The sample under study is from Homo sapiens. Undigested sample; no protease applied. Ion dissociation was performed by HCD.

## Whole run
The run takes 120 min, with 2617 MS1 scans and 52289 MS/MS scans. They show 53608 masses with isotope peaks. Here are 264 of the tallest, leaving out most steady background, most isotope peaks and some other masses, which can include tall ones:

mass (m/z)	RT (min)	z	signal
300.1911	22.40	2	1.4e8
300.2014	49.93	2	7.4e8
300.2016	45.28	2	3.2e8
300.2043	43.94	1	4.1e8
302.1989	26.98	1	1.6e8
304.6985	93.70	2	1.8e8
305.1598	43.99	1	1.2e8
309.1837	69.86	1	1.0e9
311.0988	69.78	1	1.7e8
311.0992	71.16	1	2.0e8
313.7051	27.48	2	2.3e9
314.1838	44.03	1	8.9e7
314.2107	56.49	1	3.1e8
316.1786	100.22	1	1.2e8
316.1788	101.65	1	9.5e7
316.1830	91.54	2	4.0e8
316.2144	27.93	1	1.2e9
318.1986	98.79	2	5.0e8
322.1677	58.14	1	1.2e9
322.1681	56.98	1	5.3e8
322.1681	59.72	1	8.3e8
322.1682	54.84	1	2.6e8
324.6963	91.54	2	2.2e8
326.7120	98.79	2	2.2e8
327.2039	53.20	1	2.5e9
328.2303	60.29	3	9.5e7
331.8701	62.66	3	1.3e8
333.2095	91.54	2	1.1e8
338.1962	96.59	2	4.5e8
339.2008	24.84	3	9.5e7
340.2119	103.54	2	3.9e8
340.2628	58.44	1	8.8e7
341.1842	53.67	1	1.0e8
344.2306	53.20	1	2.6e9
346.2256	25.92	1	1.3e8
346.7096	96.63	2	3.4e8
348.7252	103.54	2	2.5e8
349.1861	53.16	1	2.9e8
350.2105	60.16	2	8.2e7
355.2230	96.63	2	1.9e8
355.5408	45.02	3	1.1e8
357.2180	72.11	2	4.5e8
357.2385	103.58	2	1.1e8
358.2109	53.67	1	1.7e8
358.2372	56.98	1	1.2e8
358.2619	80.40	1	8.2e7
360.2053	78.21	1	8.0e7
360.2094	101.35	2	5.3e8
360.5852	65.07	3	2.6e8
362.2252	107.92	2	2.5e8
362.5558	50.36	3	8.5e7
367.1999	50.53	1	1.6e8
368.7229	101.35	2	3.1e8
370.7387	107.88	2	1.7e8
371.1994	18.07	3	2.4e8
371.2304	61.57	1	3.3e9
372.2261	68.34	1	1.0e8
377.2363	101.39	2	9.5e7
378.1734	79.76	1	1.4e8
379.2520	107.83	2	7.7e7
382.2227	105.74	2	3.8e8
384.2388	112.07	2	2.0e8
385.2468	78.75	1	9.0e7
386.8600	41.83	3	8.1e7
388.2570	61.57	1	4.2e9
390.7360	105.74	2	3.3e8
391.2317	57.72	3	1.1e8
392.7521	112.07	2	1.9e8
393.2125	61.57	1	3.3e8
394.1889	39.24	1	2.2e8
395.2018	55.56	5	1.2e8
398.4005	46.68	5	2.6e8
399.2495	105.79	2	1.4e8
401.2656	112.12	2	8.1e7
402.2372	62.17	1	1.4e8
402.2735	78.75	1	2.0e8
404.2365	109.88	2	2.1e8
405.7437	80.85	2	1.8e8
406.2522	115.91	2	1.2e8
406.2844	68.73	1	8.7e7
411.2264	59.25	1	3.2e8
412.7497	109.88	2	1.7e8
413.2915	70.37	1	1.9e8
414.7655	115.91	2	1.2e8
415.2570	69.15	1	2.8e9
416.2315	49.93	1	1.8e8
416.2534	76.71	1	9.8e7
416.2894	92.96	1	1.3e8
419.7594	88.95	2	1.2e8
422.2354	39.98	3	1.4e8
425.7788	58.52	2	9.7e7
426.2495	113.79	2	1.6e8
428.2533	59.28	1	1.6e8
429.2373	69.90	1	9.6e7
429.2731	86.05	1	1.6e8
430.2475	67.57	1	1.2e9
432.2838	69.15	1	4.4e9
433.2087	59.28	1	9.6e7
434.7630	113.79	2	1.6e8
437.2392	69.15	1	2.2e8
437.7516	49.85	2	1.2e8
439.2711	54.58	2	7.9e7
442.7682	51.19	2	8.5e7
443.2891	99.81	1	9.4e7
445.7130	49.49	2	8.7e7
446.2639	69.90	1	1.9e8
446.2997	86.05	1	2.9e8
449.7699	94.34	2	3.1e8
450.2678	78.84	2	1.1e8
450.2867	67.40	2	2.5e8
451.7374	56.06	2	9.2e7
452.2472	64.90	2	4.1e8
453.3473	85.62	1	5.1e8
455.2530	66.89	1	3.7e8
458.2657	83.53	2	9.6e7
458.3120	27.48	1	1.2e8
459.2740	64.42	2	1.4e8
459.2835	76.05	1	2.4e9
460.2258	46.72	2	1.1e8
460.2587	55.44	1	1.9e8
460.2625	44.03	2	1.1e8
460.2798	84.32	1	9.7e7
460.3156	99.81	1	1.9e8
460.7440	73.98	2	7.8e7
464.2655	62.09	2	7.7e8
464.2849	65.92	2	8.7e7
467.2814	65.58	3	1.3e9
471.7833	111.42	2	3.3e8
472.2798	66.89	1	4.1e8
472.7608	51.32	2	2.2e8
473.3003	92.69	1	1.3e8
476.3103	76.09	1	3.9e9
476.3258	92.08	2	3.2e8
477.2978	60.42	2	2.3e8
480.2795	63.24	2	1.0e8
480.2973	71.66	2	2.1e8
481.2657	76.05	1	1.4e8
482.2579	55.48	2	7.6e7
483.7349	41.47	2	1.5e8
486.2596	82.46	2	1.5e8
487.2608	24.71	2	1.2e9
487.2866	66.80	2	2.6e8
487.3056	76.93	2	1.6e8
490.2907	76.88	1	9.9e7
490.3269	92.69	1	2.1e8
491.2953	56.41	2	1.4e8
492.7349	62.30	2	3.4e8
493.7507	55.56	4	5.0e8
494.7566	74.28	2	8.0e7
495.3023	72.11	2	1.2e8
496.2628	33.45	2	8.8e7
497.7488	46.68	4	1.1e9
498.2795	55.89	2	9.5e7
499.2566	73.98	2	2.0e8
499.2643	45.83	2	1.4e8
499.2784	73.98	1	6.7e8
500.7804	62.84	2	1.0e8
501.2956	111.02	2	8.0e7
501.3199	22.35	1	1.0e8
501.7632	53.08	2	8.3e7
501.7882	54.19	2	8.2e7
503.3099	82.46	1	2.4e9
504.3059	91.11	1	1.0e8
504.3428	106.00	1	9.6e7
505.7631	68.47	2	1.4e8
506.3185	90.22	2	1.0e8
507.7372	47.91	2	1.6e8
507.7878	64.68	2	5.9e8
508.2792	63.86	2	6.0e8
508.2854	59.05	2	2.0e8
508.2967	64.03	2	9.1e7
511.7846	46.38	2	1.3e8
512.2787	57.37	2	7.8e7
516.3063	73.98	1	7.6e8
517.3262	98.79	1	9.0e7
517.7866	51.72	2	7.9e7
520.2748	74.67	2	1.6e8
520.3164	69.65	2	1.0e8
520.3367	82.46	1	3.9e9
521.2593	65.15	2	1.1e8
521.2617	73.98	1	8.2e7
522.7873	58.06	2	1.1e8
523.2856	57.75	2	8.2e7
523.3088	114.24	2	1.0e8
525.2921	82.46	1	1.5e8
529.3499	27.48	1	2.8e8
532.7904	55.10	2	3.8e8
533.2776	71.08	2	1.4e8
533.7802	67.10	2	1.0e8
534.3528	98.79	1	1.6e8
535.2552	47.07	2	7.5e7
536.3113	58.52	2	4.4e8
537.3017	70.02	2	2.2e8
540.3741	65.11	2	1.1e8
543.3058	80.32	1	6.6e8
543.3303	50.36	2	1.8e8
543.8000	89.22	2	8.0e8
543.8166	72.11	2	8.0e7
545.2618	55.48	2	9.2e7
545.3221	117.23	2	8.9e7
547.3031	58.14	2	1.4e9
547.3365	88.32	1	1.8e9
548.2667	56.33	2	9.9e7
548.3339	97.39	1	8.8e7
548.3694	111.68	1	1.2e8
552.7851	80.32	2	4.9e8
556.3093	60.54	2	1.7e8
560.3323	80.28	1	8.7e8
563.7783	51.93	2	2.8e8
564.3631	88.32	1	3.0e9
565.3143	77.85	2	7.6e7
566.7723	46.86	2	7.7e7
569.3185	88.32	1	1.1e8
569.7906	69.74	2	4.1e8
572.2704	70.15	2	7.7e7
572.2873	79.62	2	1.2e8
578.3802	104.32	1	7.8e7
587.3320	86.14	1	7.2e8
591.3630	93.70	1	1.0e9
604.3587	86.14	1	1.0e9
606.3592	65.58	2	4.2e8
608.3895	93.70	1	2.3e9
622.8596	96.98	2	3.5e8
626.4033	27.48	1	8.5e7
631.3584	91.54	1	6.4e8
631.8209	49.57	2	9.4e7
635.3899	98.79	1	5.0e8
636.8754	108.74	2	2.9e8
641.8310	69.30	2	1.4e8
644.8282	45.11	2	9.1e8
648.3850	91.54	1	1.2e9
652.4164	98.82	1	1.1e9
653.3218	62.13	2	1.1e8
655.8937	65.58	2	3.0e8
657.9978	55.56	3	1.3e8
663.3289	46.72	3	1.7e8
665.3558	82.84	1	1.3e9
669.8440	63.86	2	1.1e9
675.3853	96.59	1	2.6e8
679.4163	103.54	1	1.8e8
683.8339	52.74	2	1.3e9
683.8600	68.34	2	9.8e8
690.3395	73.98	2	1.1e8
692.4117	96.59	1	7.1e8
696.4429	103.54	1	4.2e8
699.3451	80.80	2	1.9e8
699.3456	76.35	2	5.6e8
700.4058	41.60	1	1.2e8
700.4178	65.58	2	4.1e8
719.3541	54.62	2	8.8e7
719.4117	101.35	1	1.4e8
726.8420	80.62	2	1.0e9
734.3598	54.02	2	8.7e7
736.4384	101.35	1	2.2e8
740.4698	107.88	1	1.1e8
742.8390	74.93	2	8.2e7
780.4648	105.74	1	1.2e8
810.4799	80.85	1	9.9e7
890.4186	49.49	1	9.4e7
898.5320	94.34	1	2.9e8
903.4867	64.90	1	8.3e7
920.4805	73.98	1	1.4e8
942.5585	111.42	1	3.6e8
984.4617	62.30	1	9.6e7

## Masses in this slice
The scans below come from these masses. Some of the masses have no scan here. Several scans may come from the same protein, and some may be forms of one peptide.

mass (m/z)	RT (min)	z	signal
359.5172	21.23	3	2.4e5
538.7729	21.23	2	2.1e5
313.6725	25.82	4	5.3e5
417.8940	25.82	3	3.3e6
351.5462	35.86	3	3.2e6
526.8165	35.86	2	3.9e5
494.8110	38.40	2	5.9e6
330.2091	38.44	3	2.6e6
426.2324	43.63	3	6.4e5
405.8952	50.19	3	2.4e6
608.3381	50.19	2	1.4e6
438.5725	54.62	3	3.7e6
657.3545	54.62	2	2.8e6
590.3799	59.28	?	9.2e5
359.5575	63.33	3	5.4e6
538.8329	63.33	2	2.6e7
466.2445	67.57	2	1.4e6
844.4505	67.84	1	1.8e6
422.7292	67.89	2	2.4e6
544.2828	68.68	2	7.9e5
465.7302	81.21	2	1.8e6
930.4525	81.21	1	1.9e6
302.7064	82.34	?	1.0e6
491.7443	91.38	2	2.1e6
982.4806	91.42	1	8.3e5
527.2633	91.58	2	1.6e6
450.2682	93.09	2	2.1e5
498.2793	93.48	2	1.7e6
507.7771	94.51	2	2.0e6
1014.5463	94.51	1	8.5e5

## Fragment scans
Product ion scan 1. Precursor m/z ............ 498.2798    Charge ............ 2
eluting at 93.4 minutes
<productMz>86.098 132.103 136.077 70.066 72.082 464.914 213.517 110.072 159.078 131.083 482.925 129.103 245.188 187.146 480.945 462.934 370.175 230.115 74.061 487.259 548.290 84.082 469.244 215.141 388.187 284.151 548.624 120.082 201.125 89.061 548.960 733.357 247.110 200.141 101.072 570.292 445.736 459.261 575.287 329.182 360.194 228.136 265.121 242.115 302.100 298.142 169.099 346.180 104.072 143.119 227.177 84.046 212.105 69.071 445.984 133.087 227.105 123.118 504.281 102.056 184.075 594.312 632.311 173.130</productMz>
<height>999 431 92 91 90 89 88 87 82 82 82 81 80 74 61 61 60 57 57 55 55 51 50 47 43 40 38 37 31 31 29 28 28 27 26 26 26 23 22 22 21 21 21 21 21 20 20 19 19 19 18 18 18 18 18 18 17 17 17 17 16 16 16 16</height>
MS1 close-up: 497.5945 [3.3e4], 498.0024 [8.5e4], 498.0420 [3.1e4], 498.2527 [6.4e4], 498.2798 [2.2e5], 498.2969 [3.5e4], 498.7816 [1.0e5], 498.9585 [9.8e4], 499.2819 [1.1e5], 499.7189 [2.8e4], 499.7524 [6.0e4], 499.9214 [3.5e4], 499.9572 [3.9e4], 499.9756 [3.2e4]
Rank 1: SATQVYTIL - 90%
Labelled peaks: [(132.103, "y1 +L"), (245.188, "y2 +I"), (159.078, "b2 +SA"), (388.187, "b4 +TQ"), (487.259, "b5 +V"), (227.177, "y2-H2O"), (242.115, "b3-H2O"), (370.175, "b4-H2O"), (469.244, "b5-H2O"), (632.311, "b6-H2O"), (733.357, "b7-H2O"), (131.083, "a2"), (360.194, "a4"), (459.261, "a5"), (187.146, "int. TI-CO"), (200.141, "int. QV-CO"), (212.105, "int. TQ-H2O"), (215.141, "int. TI"), (228.136, "int. QV"), (230.115, "int. TQ"), (247.110, "int. YT-H2O"), (265.121, "int. YT"), (329.182, "int. TQV"), (72.082, "imm V"), (74.061, "imm T"), (84.046, "imm Q-NH3"), (86.098, "imm L/I"), (101.072, "imm Q"), (136.077, "imm Y")]

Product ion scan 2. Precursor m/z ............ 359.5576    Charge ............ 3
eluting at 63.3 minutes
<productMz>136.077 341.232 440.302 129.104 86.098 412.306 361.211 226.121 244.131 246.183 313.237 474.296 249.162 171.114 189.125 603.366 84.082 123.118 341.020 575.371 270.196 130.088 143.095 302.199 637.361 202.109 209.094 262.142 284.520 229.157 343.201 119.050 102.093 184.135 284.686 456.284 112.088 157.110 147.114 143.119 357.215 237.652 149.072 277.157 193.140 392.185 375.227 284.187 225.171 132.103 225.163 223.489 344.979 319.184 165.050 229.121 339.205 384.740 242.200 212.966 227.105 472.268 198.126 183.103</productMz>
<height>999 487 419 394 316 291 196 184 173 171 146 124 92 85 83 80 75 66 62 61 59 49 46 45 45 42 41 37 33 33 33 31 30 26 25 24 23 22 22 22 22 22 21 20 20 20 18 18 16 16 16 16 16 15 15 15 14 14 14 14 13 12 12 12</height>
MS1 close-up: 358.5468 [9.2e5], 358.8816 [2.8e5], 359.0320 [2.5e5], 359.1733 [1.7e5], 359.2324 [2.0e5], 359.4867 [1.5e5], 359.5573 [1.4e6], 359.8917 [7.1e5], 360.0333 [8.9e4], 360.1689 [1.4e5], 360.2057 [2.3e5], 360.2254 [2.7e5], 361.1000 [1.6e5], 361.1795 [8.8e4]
Rank 1: RLAVYIDKV - 99%
Labelled peaks: [(246.183, "y2 +KV"), (361.211, "y3 +D"), (474.296, "y4 +I"), (237.652, "y4²⁺"), (637.361, "y5 +Y"), (319.184, "y5²⁺"), (270.196, "b2 +RL"), (341.232, "b3 +A"), (440.302, "b4 +V"), (603.366, "b5 +Y"), (229.157, "y2-NH3"), (343.201, "y3-H2O"), (456.284, "y4-H2O"), (242.200, "a2"), (313.237, "a3"), (412.306, "a4"), (575.371, "a5"), (143.119, "int. AV-CO"), (171.114, "int. AV"), (229.121, "int. ID"), (244.131, "int. DK"), (249.162, "int. YI-CO"), (277.157, "int. YI"), (357.215, "int. IDK"), (392.185, "int. YID"), (84.082, "imm K-NH3"), (86.098, "imm L/I"), (112.088, "imm R-NH3"), (136.077, "imm Y")]

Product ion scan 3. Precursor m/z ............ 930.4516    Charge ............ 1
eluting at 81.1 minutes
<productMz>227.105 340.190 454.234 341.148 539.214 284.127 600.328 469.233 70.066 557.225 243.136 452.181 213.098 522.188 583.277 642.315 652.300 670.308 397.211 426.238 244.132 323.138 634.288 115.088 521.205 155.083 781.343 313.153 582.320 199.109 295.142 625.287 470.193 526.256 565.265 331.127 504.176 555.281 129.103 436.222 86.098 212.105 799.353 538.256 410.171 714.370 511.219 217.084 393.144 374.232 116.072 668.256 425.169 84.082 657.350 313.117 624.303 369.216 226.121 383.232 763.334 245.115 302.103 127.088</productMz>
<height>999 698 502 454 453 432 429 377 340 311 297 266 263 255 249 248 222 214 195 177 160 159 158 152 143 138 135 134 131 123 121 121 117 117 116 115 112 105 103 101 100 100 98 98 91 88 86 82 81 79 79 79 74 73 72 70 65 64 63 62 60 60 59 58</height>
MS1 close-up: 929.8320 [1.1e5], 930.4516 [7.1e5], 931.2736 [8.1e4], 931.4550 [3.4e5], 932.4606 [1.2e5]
Rank 1: SEGGPELEL - 99%
Labelled peaks: [(374.232, "y3 +LEL"), (600.328, "y5 +PE"), (657.350, "y6 +G"), (714.370, "y7 +G"), (217.084, "b2 +SE"), (331.127, "b4 +GG"), (557.225, "b6 +PE"), (670.308, "b7 +L"), (799.353, "b8 +E"), (243.136, "y2-H2O"), (582.320, "y5-H2O"), (313.117, "b4-H2O"), (410.171, "b5-H2O"), (539.214, "b6-H2O"), (652.300, "b7-H2O"), (781.343, "b8-H2O"), (642.315, "a7"), (212.105, "int. GGP"), (284.127, "int. GPE"), (340.190, "int. PEL"), (341.148, "int. EGGP"), (397.211, "int. GPEL"), (469.233, "int. PELE"), (70.066, "imm P"), (86.098, "imm L/I")]

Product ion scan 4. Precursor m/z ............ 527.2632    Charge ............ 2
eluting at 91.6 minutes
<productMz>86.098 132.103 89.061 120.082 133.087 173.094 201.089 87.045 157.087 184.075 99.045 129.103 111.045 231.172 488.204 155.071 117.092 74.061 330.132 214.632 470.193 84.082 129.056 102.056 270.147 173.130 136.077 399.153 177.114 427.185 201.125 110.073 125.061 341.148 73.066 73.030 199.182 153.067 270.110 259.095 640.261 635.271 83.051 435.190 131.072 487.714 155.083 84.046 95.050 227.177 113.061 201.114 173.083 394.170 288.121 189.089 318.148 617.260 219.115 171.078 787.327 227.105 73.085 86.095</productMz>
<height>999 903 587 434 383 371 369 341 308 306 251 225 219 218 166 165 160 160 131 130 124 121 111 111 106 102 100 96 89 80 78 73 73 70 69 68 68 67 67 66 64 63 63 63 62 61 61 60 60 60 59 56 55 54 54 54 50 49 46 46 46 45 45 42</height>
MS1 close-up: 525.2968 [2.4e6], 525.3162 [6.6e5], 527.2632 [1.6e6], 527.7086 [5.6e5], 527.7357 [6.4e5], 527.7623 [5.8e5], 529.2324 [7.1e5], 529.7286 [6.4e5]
Rank 1: AEESAFSTVL - 99%
Labelled peaks: [(132.103, "y1 +L"), (231.172, "y2 +V"), (201.089, "b2 +AE"), (330.132, "b3 +E"), (488.204, "b5 +SA"), (635.271, "b6 +F"), (399.153, "b4-H2O"), (470.193, "b5-H2O"), (617.260, "b6-H2O"), (173.094, "a2"), (270.110, "int. ESA-H2O"), (288.121, "int. ESA"), (435.190, "int. ESAF"), (74.061, "imm T"), (84.046, "imm E-H2O"), (86.098, "imm L/I"), (102.056, "imm E"), (120.082, "imm F")]

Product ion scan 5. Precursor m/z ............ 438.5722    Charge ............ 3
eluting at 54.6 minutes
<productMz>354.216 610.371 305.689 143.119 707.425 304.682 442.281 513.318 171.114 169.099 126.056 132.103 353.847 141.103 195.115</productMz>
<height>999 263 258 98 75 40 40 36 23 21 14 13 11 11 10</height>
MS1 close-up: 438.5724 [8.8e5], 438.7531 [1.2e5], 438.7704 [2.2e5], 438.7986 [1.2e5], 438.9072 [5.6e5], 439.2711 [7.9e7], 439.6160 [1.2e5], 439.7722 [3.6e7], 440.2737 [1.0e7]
Rank 1: REKQPMVPESL - 60%
Labelled peaks: [(132.103, "y1 +L")]

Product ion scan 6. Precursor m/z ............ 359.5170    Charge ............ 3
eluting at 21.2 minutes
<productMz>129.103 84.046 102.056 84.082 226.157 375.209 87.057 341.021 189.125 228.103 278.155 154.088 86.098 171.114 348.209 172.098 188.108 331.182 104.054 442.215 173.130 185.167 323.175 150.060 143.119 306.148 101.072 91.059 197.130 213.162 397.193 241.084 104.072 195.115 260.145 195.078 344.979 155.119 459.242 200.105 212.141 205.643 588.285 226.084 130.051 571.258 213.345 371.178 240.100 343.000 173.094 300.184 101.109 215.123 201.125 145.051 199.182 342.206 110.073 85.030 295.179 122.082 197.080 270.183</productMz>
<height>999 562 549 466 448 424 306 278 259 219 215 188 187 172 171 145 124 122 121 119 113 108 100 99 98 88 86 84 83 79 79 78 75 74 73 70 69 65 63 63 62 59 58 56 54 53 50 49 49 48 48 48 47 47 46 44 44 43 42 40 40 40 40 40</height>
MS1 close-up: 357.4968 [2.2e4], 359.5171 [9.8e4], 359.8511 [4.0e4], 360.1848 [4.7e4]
Rank 1: KMAQENPKM - 99%
Labelled peaks: [(150.060, "y1 +M"), (278.155, "y2 +K"), (375.209, "y3 +P"), (188.108, "y3²⁺"), (260.145, "b2 +KM"), (331.182, "b3 +A"), (459.242, "b4 +Q"), (588.285, "b5 +E"), (442.215, "b4-NH3"), (571.258, "b5-NH3"), (101.109, "a1"), (84.046, "imm E-H2O"), (84.082, "imm K-NH3"), (87.057, "imm N"), (101.072, "imm Q"), (102.056, "imm E"), (104.054, "imm M")]

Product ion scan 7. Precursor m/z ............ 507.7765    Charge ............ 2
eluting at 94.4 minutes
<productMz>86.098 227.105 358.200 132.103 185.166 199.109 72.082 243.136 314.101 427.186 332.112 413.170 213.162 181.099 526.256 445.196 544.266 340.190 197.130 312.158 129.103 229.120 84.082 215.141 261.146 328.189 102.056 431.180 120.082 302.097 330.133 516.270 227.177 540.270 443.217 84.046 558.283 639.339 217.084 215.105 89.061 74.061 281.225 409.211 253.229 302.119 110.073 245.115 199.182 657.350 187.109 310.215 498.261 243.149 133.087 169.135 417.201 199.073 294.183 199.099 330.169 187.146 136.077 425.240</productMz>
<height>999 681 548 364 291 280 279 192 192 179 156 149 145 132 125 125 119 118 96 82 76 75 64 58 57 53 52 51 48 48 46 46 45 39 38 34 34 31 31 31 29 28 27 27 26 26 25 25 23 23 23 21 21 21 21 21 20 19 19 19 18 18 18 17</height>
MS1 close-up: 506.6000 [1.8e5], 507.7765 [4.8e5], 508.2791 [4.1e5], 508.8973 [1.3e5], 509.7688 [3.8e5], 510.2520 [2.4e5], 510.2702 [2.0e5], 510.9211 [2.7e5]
Rank 1: IVDDTIPEI - 99%
Labelled peaks: [(132.103, "y1 +I"), (261.146, "y2 +E"), (358.200, "y3 +P"), (213.162, "b2 +IV"), (328.189, "b3 +D"), (443.217, "b4 +D"), (544.266, "b5 +T"), (657.350, "b6 +I"), (243.136, "y2-H2O"), (340.190, "y3-H2O"), (526.256, "b5-H2O"), (639.339, "b6-H2O"), (185.166, "a2"), (516.270, "a5"), (187.109, "int. VD-CO"), (187.146, "int. TI-CO"), (197.130, "int. TI-H2O"), (199.073, "int. DT-H2O"), (199.109, "int. PE-CO"), (215.105, "int. VD"), (215.141, "int. TI"), (217.084, "int. DT"), (227.105, "int. PE"), (312.158, "int. DTI-H2O"), (314.101, "int. DDT-H2O"), (330.133, "int. VDD"), (330.169, "int. DTI"), (332.112, "int. DDT"), (431.180, "int. VDDT"), (445.196, "int. DDTI"), (72.082, "imm V"), (74.061, "imm T"), (84.046, "imm E-H2O"), (86.098, "imm L/I"), (102.056, "imm E")]

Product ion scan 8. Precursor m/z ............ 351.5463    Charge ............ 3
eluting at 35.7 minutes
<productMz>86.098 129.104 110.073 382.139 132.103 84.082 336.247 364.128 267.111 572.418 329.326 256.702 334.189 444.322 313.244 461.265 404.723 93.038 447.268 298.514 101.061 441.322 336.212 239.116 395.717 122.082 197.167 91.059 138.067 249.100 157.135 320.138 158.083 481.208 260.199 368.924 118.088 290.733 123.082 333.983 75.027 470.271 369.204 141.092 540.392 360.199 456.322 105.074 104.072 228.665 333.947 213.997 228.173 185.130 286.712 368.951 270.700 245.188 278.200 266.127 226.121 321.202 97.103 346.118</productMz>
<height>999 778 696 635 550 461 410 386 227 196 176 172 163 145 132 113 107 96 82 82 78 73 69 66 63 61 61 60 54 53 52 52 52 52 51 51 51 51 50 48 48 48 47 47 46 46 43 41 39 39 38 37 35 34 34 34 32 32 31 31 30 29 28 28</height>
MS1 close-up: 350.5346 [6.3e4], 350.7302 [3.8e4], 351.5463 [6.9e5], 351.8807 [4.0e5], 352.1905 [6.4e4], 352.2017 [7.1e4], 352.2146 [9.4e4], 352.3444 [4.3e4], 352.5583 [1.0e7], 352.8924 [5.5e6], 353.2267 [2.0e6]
Rank 1: HEDVKKALL - 99%
Labelled peaks: [(132.103, "y1 +L"), (245.188, "y2 +L"), (444.322, "y4 +KA"), (572.418, "y5 +K"), (286.712, "y5²⁺"), (336.247, "y6²⁺ +V"), (267.111, "b2 +HE"), (382.139, "b3 +D"), (481.208, "b4 +V"), (369.204, "b6²⁺ +KK"), (404.723, "b7²⁺ +A"), (461.265, "b8²⁺ +L"), (278.200, "y5-NH3²⁺"), (249.100, "b2-H2O"), (364.128, "b3-H2O"), (360.199, "b6-H2O²⁺"), (395.717, "b7-H2O²⁺"), (239.116, "a2"), (157.135, "int. AL-CO"), (185.130, "int. AL"), (228.173, "int. VK"), (441.322, "int. KKAL"), (84.082, "imm K-NH3"), (86.098, "imm L/I"), (110.073, "imm H")]

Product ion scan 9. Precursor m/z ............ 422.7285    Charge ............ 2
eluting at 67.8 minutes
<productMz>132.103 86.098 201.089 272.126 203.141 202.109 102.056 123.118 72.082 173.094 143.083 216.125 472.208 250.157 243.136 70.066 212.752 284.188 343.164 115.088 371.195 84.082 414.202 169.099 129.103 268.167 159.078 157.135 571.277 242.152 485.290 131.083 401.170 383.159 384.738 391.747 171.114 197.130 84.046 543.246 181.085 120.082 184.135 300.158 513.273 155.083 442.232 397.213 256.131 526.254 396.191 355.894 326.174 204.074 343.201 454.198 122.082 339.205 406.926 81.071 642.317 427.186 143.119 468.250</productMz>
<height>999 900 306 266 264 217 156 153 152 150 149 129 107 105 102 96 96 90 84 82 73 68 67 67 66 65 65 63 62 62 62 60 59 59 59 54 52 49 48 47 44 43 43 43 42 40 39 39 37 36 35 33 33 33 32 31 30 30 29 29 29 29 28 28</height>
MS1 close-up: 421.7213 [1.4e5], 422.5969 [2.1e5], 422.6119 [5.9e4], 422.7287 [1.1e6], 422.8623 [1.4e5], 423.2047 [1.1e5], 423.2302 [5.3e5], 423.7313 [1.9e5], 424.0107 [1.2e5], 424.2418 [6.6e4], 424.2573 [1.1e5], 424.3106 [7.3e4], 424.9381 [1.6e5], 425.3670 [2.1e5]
Rank 1: AEAEAVAAL - 98%
Labelled peaks: [(132.103, "y1 +L"), (203.141, "y2 +A"), (201.089, "b2 +AE"), (272.126, "b3 +A"), (401.170, "b4 +E"), (472.208, "b5 +A"), (571.277, "b6 +V"), (642.317, "b7 +A"), (383.159, "b4-H2O"), (454.198, "b5-H2O"), (173.094, "a2"), (115.088, "int. AA-CO"), (143.083, "int. AA"), (143.119, "int. AV-CO"), (171.114, "int. AV"), (242.152, "int. AVA"), (300.158, "int. EAV"), (371.195, "int. AEAV"), (72.082, "imm V"), (84.046, "imm E-H2O"), (86.098, "imm L/I"), (102.056, "imm E")]

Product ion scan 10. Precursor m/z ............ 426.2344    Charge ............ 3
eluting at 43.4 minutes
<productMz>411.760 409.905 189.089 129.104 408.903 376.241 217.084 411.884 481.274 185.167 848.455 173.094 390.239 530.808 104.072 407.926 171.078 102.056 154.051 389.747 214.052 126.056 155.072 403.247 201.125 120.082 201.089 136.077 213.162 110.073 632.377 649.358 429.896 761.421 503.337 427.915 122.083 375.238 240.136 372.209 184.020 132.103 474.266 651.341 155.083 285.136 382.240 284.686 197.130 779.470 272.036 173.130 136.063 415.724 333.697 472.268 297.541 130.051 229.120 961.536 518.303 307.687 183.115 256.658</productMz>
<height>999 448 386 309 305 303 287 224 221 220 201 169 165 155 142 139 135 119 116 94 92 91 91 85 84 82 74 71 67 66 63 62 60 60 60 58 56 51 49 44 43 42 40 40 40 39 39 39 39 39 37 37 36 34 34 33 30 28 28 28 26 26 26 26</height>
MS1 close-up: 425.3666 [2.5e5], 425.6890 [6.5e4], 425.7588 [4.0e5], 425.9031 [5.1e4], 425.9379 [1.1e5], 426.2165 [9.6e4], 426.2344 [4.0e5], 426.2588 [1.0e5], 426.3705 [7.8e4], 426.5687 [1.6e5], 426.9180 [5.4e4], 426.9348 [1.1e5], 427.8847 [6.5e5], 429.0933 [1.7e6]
Rank 1: SEVLSEEKSRL - 99%
Labelled peaks: [(132.103, "y1 +L"), (375.238, "y3 +SR"), (503.337, "y4 +K"), (632.377, "y5 +E"), (761.421, "y6 +E"), (848.455, "y7 +S"), (961.536, "y8 +L"), (481.274, "y8²⁺"), (530.808, "y9²⁺ +V"), (217.084, "b2 +SE"), (307.687, "y5-H2O²⁺"), (372.209, "y6-H2O²⁺"), (415.724, "y7-H2O²⁺"), (472.268, "y8-H2O²⁺"), (189.089, "a2"), (102.056, "imm E")]

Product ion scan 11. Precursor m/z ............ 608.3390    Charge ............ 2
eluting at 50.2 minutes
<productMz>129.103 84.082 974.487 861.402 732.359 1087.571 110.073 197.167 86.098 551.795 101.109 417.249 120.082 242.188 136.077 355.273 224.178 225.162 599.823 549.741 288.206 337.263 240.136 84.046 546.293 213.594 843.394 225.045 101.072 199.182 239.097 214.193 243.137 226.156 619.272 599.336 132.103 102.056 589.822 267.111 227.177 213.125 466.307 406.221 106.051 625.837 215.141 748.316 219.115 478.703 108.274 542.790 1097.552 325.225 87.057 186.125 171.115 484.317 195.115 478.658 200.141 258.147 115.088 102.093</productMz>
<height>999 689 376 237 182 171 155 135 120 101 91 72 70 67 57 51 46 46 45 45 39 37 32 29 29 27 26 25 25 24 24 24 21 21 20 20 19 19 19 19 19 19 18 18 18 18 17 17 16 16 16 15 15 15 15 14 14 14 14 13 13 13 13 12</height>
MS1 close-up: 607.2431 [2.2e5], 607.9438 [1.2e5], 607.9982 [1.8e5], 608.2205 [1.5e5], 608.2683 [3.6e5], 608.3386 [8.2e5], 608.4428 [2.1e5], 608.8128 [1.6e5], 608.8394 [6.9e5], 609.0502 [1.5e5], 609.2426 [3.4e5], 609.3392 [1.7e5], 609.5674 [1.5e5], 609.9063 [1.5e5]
Rank 1: KLLEGEEERL - 99%
Labelled peaks: [(132.103, "y1 +L"), (288.206, "y2 +R"), (417.249, "y3 +E"), (546.293, "y4 +E"), (732.359, "y6 +GE"), (861.402, "y7 +E"), (974.487, "y8 +L"), (1087.571, "y9 +L"), (242.188, "b2 +KL"), (355.273, "b3 +L"), (484.317, "b4 +E"), (542.790, "b9²⁺"), (843.394, "y7-H2O"), (224.178, "b2-H2O"), (225.162, "b2-NH3"), (337.263, "b3-H2O"), (466.307, "b4-H2O"), (101.109, "a1"), (214.193, "a2"), (599.336, "p-H2O²⁺"), (599.823, "p-NH3²⁺"), (84.046, "imm E-H2O"), (84.082, "imm K-NH3"), (86.098, "imm L/I"), (102.056, "imm E")]

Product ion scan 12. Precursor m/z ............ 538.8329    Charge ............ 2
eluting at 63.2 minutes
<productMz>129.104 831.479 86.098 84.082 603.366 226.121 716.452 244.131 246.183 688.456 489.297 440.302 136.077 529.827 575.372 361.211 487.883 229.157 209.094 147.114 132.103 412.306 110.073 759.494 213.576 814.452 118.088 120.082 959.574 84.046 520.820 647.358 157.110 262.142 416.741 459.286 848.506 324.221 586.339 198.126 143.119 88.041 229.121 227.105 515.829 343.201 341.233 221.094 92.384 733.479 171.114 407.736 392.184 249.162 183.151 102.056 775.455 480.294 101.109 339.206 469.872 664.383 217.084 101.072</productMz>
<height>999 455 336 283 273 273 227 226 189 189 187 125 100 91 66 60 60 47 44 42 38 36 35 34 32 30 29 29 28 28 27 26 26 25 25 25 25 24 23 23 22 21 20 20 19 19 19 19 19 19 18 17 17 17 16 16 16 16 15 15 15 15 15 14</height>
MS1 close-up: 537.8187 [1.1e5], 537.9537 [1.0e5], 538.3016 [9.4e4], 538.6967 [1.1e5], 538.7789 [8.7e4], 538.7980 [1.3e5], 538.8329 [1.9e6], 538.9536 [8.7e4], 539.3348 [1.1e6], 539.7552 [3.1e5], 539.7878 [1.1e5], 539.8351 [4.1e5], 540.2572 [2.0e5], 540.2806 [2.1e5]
The same neutral mass as scan 2, in a different charge state and at about the same time. Recurring here: scan 2's b3, b4, b5, y2 and y3.
Rank 1: RLAVYIDKV - 99%
Labelled peaks: [(118.088, "y1 +V"), (246.183, "y2 +K"), (361.211, "y3 +D"), (341.233, "b3 +RLA"), (440.302, "b4 +V"), (603.366, "b5 +Y"), (716.452, "b6 +I"), (831.479, "b7 +D"), (959.574, "b8 +K"), (480.294, "b8²⁺"), (229.157, "y2-NH3"), (343.201, "y3-H2O"), (586.339, "b5-NH3"), (814.452, "b7-NH3"), (412.306, "a4"), (575.372, "a5"), (688.456, "a6"), (529.827, "p-H2O²⁺"), (392.184, "int. YID"), (84.082, "imm K-NH3"), (86.098, "imm L/I"), (88.041, "imm D"), (101.109, "imm K"), (136.077, "imm Y")]

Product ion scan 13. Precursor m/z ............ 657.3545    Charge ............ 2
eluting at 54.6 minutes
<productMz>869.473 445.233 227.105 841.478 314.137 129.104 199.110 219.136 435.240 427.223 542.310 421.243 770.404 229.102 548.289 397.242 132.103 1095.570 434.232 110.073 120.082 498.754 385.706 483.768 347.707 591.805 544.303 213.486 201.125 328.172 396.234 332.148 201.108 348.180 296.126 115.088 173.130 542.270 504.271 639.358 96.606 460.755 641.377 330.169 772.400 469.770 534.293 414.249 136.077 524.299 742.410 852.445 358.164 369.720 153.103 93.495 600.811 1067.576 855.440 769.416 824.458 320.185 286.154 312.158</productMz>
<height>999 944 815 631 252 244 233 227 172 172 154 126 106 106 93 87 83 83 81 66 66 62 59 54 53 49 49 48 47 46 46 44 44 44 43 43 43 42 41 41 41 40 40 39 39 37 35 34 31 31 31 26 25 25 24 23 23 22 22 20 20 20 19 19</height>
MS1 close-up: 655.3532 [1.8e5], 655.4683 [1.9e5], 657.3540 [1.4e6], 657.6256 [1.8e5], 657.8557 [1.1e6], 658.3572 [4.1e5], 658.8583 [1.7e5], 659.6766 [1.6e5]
Rank 1: REKQPMVPESL - 99%
Labelled peaks: [(132.103, "y1 +L"), (219.136, "y2 +S"), (348.180, "y3 +E"), (445.233, "y4 +P"), (544.303, "y5 +V"), (772.400, "y7 +PM"), (286.154, "b2 +RE"), (414.249, "b3 +K"), (542.310, "b4 +Q"), (639.358, "b5 +P"), (320.185, "b5²⁺"), (770.404, "b6 +M"), (385.706, "b6²⁺"), (869.473, "b7 +V"), (435.240, "b7²⁺"), (483.768, "b8²⁺ +P"), (1095.570, "b9 +E"), (548.289, "b9²⁺"), (591.805, "b10²⁺ +S"), (201.125, "y2-H2O"), (330.169, "y3-H2O"), (427.223, "y4-H2O"), (524.299, "b4-H2O"), (852.445, "b7-NH3"), (742.410, "a6"), (841.478, "a7"), (1067.576, "a9"), (199.110, "int. PE-CO"), (201.108, "int. PM-CO"), (227.105, "int. PE"), (229.102, "int. PM"), (296.126, "int. PES-H2O"), (314.137, "int. PES"), (328.172, "int. PMV")]

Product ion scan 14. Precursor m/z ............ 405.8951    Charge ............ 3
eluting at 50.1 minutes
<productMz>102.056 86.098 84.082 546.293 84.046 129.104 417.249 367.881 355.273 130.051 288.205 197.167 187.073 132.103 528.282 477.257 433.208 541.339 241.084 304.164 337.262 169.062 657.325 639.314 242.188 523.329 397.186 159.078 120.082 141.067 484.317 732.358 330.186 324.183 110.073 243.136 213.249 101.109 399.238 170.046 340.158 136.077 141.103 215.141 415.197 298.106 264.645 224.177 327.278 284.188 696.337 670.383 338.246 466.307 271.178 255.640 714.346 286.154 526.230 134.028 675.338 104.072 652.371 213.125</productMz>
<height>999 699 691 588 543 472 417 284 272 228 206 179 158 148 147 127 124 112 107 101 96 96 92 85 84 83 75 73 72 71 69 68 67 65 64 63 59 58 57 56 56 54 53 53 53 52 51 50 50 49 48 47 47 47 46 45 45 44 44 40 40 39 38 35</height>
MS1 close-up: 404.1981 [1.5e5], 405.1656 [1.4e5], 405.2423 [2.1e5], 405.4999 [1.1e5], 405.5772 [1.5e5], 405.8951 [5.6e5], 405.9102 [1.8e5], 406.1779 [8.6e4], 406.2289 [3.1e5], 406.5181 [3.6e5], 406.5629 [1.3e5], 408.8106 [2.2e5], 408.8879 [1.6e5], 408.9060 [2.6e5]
The same neutral mass as scan 11, at another charge and at about the same time. Recurring here: that scan's b2, b3, b4, y1, y2, y3, y4 and y6.
Rank 1: KLLEGEEERL - 99%
Labelled peaks: [(132.103, "y1 +L"), (288.205, "y2 +R"), (417.249, "y3 +E"), (546.293, "y4 +E"), (675.338, "y5 +E"), (732.358, "y6 +G"), (242.188, "b2 +KL"), (355.273, "b3 +L"), (484.317, "b4 +E"), (541.339, "b5 +G"), (670.383, "b6 +E"), (399.238, "y3-H2O"), (528.282, "y4-H2O"), (264.645, "y4-H2O²⁺"), (657.325, "y5-H2O"), (714.346, "y6-H2O"), (224.177, "b2-H2O"), (337.262, "b3-H2O"), (338.246, "b3-NH3"), (466.307, "b4-H2O"), (523.329, "b5-H2O"), (652.371, "b6-H2O"), (101.109, "a1"), (327.278, "a3"), (397.186, "int. EER-H2O"), (415.197, "int. EER"), (84.046, "imm E-H2O"), (84.082, "imm K-NH3"), (86.098, "imm L/I"), (102.056, "imm E")]

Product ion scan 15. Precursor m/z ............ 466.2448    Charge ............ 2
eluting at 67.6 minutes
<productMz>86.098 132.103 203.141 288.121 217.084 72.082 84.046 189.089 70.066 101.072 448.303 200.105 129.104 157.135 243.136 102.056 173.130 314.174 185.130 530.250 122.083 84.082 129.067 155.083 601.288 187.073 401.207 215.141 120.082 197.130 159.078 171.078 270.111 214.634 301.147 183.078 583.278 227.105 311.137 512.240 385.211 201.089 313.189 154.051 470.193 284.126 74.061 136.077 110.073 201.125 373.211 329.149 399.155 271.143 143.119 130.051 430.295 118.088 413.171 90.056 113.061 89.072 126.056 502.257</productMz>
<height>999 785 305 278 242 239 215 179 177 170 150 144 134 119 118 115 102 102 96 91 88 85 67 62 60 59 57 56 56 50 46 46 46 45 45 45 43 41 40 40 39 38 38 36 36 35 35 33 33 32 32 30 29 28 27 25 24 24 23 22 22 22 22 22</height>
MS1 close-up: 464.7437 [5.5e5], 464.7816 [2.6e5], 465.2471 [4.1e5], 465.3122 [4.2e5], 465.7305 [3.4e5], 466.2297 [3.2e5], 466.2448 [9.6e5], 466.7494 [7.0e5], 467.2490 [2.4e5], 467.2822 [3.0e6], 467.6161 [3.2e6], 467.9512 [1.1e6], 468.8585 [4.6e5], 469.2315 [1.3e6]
Rank 1: SEALEAQAL - 99%
Labelled peaks: [(132.103, "y1 +L"), (203.141, "y2 +A"), (217.084, "b2 +SE"), (288.121, "b3 +A"), (401.207, "b4 +L"), (530.250, "b5 +E"), (601.288, "b6 +A"), (185.130, "y2-H2O"), (313.189, "y3-H2O"), (314.174, "y3-NH3"), (385.211, "y4-NH3"), (270.111, "b3-H2O"), (512.240, "b5-H2O"), (583.278, "b6-H2O"), (189.089, "a2"), (373.211, "a4"), (502.257, "a5"), (183.078, "int. EA-H2O"), (200.105, "int. AQ"), (201.089, "int. EA"), (215.141, "int. LE-CO"), (243.136, "int. LE"), (271.143, "int. AQA"), (311.137, "int. EAQ-H2O"), (329.149, "int. EAQ"), (84.046, "imm E-H2O"), (86.098, "imm L/I"), (101.072, "imm Q"), (102.056, "imm E")]

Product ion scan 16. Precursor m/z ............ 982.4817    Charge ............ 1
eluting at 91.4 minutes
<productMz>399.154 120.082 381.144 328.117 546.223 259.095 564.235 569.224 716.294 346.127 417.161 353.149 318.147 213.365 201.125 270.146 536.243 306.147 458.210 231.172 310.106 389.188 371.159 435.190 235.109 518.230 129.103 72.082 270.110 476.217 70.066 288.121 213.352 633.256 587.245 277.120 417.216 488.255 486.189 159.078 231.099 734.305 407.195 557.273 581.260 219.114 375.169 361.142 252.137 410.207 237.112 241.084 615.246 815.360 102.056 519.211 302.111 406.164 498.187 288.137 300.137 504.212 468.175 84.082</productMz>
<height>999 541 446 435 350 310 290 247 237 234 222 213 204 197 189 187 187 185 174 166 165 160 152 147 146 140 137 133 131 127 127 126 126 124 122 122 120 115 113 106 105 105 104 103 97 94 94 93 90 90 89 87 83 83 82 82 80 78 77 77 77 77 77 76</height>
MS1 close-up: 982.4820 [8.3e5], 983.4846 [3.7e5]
Compared with scan 4, the neutral mass is about 71.04 Da lighter. Shared peaks include that scan's y2. Moved by the same mass: that scan's b3 to 259.095 (b2 here), b5 to 417.161 (b4 here), b6 to 564.235 (b5 here).
Rank 1: EESAFSTVL - 99%
Labelled peaks: [(231.172, "y2 +VL"), (259.095, "b2 +EE"), (346.127, "b3 +S"), (417.161, "b4 +A"), (564.235, "b5 +F"), (399.154, "b4-H2O"), (546.223, "b5-H2O"), (633.256, "b6-H2O"), (734.305, "b7-H2O"), (102.056, "a1"), (231.099, "a2"), (536.243, "a5"), (270.110, "int. ESA-H2O"), (288.121, "int. ESA"), (288.137, "int. SAF-H2O"), (306.147, "int. SAF"), (407.195, "int. AFST"), (435.190, "int. ESAF"), (72.082, "imm V"), (120.082, "imm F")]

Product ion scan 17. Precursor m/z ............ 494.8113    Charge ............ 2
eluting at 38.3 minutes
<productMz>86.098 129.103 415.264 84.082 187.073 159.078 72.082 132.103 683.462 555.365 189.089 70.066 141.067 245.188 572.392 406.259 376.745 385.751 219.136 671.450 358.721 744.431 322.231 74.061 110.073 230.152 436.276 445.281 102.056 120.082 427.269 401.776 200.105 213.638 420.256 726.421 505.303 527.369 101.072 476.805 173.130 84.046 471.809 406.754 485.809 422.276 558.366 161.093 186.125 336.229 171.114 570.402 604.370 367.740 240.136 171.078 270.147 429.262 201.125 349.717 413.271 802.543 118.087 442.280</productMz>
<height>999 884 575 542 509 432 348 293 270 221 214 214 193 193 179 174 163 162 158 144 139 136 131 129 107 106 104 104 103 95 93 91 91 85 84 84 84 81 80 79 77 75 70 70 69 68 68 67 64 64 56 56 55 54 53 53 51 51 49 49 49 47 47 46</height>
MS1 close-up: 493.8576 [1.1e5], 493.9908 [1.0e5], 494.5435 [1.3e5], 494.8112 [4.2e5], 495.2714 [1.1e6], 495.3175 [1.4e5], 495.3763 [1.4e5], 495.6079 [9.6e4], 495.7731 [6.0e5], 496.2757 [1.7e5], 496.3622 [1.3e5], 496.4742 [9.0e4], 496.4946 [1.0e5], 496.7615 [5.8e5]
Rank 1: GETKKTVIL - 90%
Labelled peaks: [(132.103, "y1 +L"), (245.188, "y2 +I"), (802.543, "y7"), (401.776, "y7²⁺"), (187.073, "b2 +GE"), (744.431, "b7"), (429.262, "b8²⁺ +I"), (726.421, "b7-H2O"), (420.256, "b8-H2O²⁺"), (159.078, "a2"), (485.809, "p-H2O²⁺"), (72.082, "imm V"), (74.061, "imm T"), (84.046, "imm E-H2O"), (84.082, "imm K-NH3"), (86.098, "imm L/I"), (102.056, "imm E")]

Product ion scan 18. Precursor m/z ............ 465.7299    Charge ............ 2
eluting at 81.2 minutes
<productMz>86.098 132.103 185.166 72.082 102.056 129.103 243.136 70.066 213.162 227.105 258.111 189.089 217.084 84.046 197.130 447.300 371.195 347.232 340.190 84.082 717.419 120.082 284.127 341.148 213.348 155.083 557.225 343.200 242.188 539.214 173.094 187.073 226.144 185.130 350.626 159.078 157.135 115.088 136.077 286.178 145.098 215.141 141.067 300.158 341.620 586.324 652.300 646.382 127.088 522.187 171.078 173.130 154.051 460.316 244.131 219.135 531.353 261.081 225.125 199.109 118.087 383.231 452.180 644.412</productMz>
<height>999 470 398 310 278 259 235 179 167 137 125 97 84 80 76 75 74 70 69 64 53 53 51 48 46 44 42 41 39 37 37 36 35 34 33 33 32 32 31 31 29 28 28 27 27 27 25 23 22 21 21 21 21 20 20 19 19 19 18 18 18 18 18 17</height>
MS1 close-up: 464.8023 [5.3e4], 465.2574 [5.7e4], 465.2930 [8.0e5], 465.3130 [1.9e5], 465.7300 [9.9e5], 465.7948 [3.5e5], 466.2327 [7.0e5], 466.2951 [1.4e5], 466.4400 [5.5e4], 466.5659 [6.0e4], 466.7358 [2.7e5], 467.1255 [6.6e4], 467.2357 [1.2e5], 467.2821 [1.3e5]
Rank 1: SEGGPELEL - 90%
Labelled peaks: [(132.103, "y1 +L"), (217.084, "b2 +SE"), (557.225, "b6"), (243.136, "y2-H2O"), (539.214, "b6-H2O"), (652.300, "b7-H2O"), (189.089, "a2"), (284.127, "int. GPE"), (340.190, "int. PEL"), (341.148, "int. EGGP"), (70.066, "imm P"), (84.046, "imm E-H2O"), (86.098, "imm L/I"), (102.056, "imm E")]

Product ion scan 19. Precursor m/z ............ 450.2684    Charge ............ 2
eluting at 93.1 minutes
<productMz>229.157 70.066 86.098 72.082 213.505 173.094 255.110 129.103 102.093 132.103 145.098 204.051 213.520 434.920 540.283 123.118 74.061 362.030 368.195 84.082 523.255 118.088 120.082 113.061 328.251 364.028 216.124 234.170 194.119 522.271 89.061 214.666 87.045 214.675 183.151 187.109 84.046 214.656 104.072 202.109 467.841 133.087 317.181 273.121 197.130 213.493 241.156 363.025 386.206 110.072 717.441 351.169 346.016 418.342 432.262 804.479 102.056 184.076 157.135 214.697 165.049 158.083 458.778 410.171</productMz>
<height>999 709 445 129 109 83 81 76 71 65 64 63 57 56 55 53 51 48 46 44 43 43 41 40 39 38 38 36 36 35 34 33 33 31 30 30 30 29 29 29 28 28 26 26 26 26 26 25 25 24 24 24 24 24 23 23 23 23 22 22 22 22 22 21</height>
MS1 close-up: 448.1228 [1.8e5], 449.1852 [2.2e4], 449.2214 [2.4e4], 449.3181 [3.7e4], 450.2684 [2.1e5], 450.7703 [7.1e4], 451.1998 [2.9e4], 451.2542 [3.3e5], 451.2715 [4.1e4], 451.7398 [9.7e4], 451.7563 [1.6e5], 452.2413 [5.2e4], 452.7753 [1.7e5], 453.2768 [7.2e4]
Rank 1: TAINGTLPL - 90%
Labelled peaks: [(132.103, "y1 +L"), (229.157, "y2 +P"), (173.094, "b2 +TA"), (540.283, "b6-H2O"), (74.061, "a1"), (145.098, "a2"), (255.110, "int. NGT-H2O"), (273.121, "int. NGT"), (386.206, "int. INGT"), (70.066, "imm P"), (86.098, "imm L/I")]

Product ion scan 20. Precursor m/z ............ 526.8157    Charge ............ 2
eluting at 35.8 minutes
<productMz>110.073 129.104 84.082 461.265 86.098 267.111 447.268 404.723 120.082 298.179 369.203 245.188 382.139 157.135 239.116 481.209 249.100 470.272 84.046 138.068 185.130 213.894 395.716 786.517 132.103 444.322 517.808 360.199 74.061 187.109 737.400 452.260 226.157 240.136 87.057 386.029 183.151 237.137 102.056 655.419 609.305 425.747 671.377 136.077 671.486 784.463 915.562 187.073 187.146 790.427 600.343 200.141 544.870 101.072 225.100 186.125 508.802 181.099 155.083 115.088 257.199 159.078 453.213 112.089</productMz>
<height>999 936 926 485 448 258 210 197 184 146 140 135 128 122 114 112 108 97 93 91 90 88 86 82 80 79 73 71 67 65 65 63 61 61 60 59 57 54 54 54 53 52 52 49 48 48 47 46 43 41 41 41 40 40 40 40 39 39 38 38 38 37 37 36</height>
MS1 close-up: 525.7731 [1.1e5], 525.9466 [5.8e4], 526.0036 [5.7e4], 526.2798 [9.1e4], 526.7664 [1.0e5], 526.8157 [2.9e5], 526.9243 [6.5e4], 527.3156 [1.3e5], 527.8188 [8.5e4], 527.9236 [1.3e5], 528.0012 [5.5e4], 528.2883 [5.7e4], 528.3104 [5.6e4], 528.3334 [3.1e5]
The same neutral mass as scan 8, in a different charge state and at about the same time. Shared peaks include that scan's b3, b4, b6²⁺, b7²⁺, b8²⁺, y1, y2 and y4.
Rank 1: HEDVKKALL - 99%
Labelled peaks: [(132.103, "y1 +L"), (245.188, "y2 +L"), (444.322, "y4 +KA"), (671.486, "y6 +VK"), (786.517, "y7 +D"), (915.562, "y8 +E"), (267.111, "b2 +HE"), (382.139, "b3 +D"), (481.209, "b4 +V"), (609.305, "b5 +K"), (737.400, "b6 +K"), (369.203, "b6²⁺"), (404.723, "b7²⁺ +A"), (461.265, "b8²⁺ +L"), (249.100, "b2-H2O"), (360.199, "b6-H2O²⁺"), (790.427, "b7-H2O"), (395.716, "b7-H2O²⁺"), (452.260, "b8-H2O²⁺"), (239.116, "a2"), (453.213, "a4"), (517.808, "p-H2O²⁺"), (157.135, "int. AL-CO"), (185.130, "int. AL"), (200.141, "int. KA"), (257.199, "int. KK"), (84.046, "imm E-H2O"), (84.082, "imm K-NH3"), (86.098, "imm L/I"), (102.056, "imm E"), (110.073, "imm H")]

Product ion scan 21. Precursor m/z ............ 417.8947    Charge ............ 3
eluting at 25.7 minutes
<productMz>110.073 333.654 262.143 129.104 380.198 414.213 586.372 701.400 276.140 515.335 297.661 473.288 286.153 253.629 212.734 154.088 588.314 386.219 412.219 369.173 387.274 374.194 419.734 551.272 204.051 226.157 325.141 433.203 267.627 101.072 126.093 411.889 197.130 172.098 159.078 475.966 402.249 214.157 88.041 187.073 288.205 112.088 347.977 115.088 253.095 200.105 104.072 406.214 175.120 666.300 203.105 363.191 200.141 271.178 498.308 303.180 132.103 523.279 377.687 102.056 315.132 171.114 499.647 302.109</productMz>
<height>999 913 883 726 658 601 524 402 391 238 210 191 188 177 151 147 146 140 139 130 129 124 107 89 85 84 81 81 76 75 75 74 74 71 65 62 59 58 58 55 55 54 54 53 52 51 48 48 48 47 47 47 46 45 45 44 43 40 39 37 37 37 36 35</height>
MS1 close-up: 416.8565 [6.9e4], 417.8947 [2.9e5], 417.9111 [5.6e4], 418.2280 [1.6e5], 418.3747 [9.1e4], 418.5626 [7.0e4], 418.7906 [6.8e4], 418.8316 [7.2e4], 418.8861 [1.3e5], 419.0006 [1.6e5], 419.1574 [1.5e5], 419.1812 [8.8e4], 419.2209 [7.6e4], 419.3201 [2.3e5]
Rank 1: REQHDAQVRL - 99%
Labelled peaks: [(132.103, "y1 +L"), (288.205, "y2 +R"), (387.274, "y3 +V"), (515.335, "y4 +Q"), (586.372, "y5 +A"), (701.400, "y6 +D"), (419.734, "y7²⁺ +H"), (286.153, "b2 +RE"), (414.213, "b3 +Q"), (551.272, "b4 +H"), (276.140, "b4²⁺"), (666.300, "b5 +D"), (333.654, "b5²⁺"), (369.173, "b6²⁺ +A"), (433.203, "b7²⁺ +Q"), (271.178, "y2-NH3"), (498.308, "y4-NH3"), (267.627, "b4-NH3²⁺"), (325.141, "b5-NH3²⁺"), (386.219, "a3"), (523.279, "a4"), (411.889, "p-H2O³⁺"), (412.219, "p-NH3³⁺"), (159.078, "int. DA-CO"), (187.073, "int. DA"), (200.105, "int. AQ"), (253.095, "int. HD"), (315.132, "int. DAQ"), (88.041, "imm D"), (101.072, "imm Q"), (102.056, "imm E"), (110.073, "imm H"), (112.088, "imm R-NH3")]

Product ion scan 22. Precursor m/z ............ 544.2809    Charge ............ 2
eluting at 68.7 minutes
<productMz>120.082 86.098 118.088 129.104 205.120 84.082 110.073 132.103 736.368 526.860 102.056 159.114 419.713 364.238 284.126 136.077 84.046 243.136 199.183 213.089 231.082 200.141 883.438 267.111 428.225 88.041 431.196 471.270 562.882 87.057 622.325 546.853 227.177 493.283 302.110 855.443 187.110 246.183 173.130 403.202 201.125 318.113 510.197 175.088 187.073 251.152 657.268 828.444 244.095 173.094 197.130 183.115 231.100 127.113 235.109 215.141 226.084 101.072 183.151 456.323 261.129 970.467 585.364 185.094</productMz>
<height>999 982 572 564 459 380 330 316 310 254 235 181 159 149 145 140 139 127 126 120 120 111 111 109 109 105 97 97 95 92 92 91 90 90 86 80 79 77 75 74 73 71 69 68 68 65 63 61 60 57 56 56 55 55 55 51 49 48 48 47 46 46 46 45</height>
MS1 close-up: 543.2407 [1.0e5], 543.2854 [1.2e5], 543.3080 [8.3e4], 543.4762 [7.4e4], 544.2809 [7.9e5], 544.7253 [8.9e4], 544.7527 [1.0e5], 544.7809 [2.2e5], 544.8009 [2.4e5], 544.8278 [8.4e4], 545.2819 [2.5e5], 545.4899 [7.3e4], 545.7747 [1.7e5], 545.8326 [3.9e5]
Rank 1: LLHEENFSV - 99%
Labelled peaks: [(118.088, "y1 +V"), (205.120, "y2 +S"), (431.196, "y7²⁺"), (227.177, "b2 +LL"), (364.238, "b3 +H"), (493.283, "b4 +E"), (622.325, "b5 +E"), (736.368, "b6 +N"), (883.438, "b7 +F"), (970.467, "b8 +S"), (187.110, "y2-H2O"), (199.183, "a2"), (855.443, "a7"), (226.084, "int. EN-H2O"), (235.109, "int. FS"), (244.095, "int. EN"), (251.152, "int. LH"), (267.111, "int. HE"), (510.197, "int. HEEN"), (84.046, "imm E-H2O"), (86.098, "imm L/I"), (87.057, "imm N"), (102.056, "imm E"), (110.073, "imm H"), (120.082, "imm F")]

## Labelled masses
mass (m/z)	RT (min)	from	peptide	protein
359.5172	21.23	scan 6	KMAQENPKM	SOX2 (or a close relative)
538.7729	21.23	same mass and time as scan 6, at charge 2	KMAQENPKM	SOX2 (or a close relative)
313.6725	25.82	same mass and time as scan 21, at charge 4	REQHDAQVRL	LMNB1
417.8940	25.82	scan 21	REQHDAQVRL	LMNB1
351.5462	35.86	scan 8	HEDVKKALL	MCM7
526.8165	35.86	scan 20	HEDVKKALL	MCM7
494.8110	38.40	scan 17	GETKKTVIL	ADGRV1
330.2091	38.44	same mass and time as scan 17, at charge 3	GETKKTVIL	ADGRV1
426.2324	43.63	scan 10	SEVLSEEKSRL	OGFOD1
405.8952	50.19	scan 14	KLLEGEEERL	LMNB1 (or a close relative)
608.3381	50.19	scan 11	KLLEGEEERL	LMNB1 (or a close relative)
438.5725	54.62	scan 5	REKQPMVPESL (uncertain)	MCM7, if the peptide is right
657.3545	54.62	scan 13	REKQPMVPESL	MCM7
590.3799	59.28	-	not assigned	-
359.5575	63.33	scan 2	RLAVYIDKV	LMNB1
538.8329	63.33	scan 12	RLAVYIDKV	LMNB1
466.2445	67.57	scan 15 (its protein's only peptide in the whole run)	SEALEAQAL	CCNO (rests on one peptide)
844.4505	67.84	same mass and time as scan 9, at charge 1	AEAEAVAAL	AEBP2
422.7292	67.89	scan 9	AEAEAVAAL	AEBP2
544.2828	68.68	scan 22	LLHEENFSV	TCF20
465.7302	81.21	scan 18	SEGGPELEL	TCF20
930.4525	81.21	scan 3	SEGGPELEL	TCF20
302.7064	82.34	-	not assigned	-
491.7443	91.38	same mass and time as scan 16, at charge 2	EESAFSTVL	DMXL1
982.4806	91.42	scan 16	EESAFSTVL	DMXL1
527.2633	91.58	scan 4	AEESAFSTVL	DMXL1
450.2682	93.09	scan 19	TAINGTLPL	SOX2
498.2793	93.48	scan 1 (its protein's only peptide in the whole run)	SATQVYTIL	RNF13 (rests on one peptide)
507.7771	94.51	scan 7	IVDDTIPEI	ADGRV1
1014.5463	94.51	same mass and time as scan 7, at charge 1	IVDDTIPEI	ADGRV1

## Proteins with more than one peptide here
- Scans 2, 11, 12, 14 and 21: 3 peptides of Lamin-B1 (LMNB1, P20700). These scans cover residues 42-50, 250-259 and 379-388 of its 586 residues. 1 of the peptides could also come from a close relative.
- Scans 3, 18 and 22: 2 peptides of Transcription factor 20 (TCF20, Q9UGU0). These scans cover residues 1832-1840 and 1919-1927 of its 1960 residues.
- Scans 4 and 16: 2 peptides of DmX-like protein 1 (DMXL1, Q9Y485). These scans cover residues 616-625 of its 3027 residues.
- Scans 6 and 19: 2 peptides of Transcription factor SOX-2 (SOX2, P48431). These scans cover residues 58-66 and 306-314 of its 317 residues. 1 of the peptides could also come from a close relative.
- Scans 7 and 17: 2 peptides of Adhesion G-protein coupled receptor V1 (ADGRV1, Q8WXG9). These scans cover residues 346-354 and 2649-2657 of its 6306 residues.
- Scans 8, 13 and 20: 2 peptides of DNA replication licensing factor MCM7 (MCM7, P33993). These scans cover residues 347-355 and 567-577 of its 719 residues. Scan 5 may belong here too.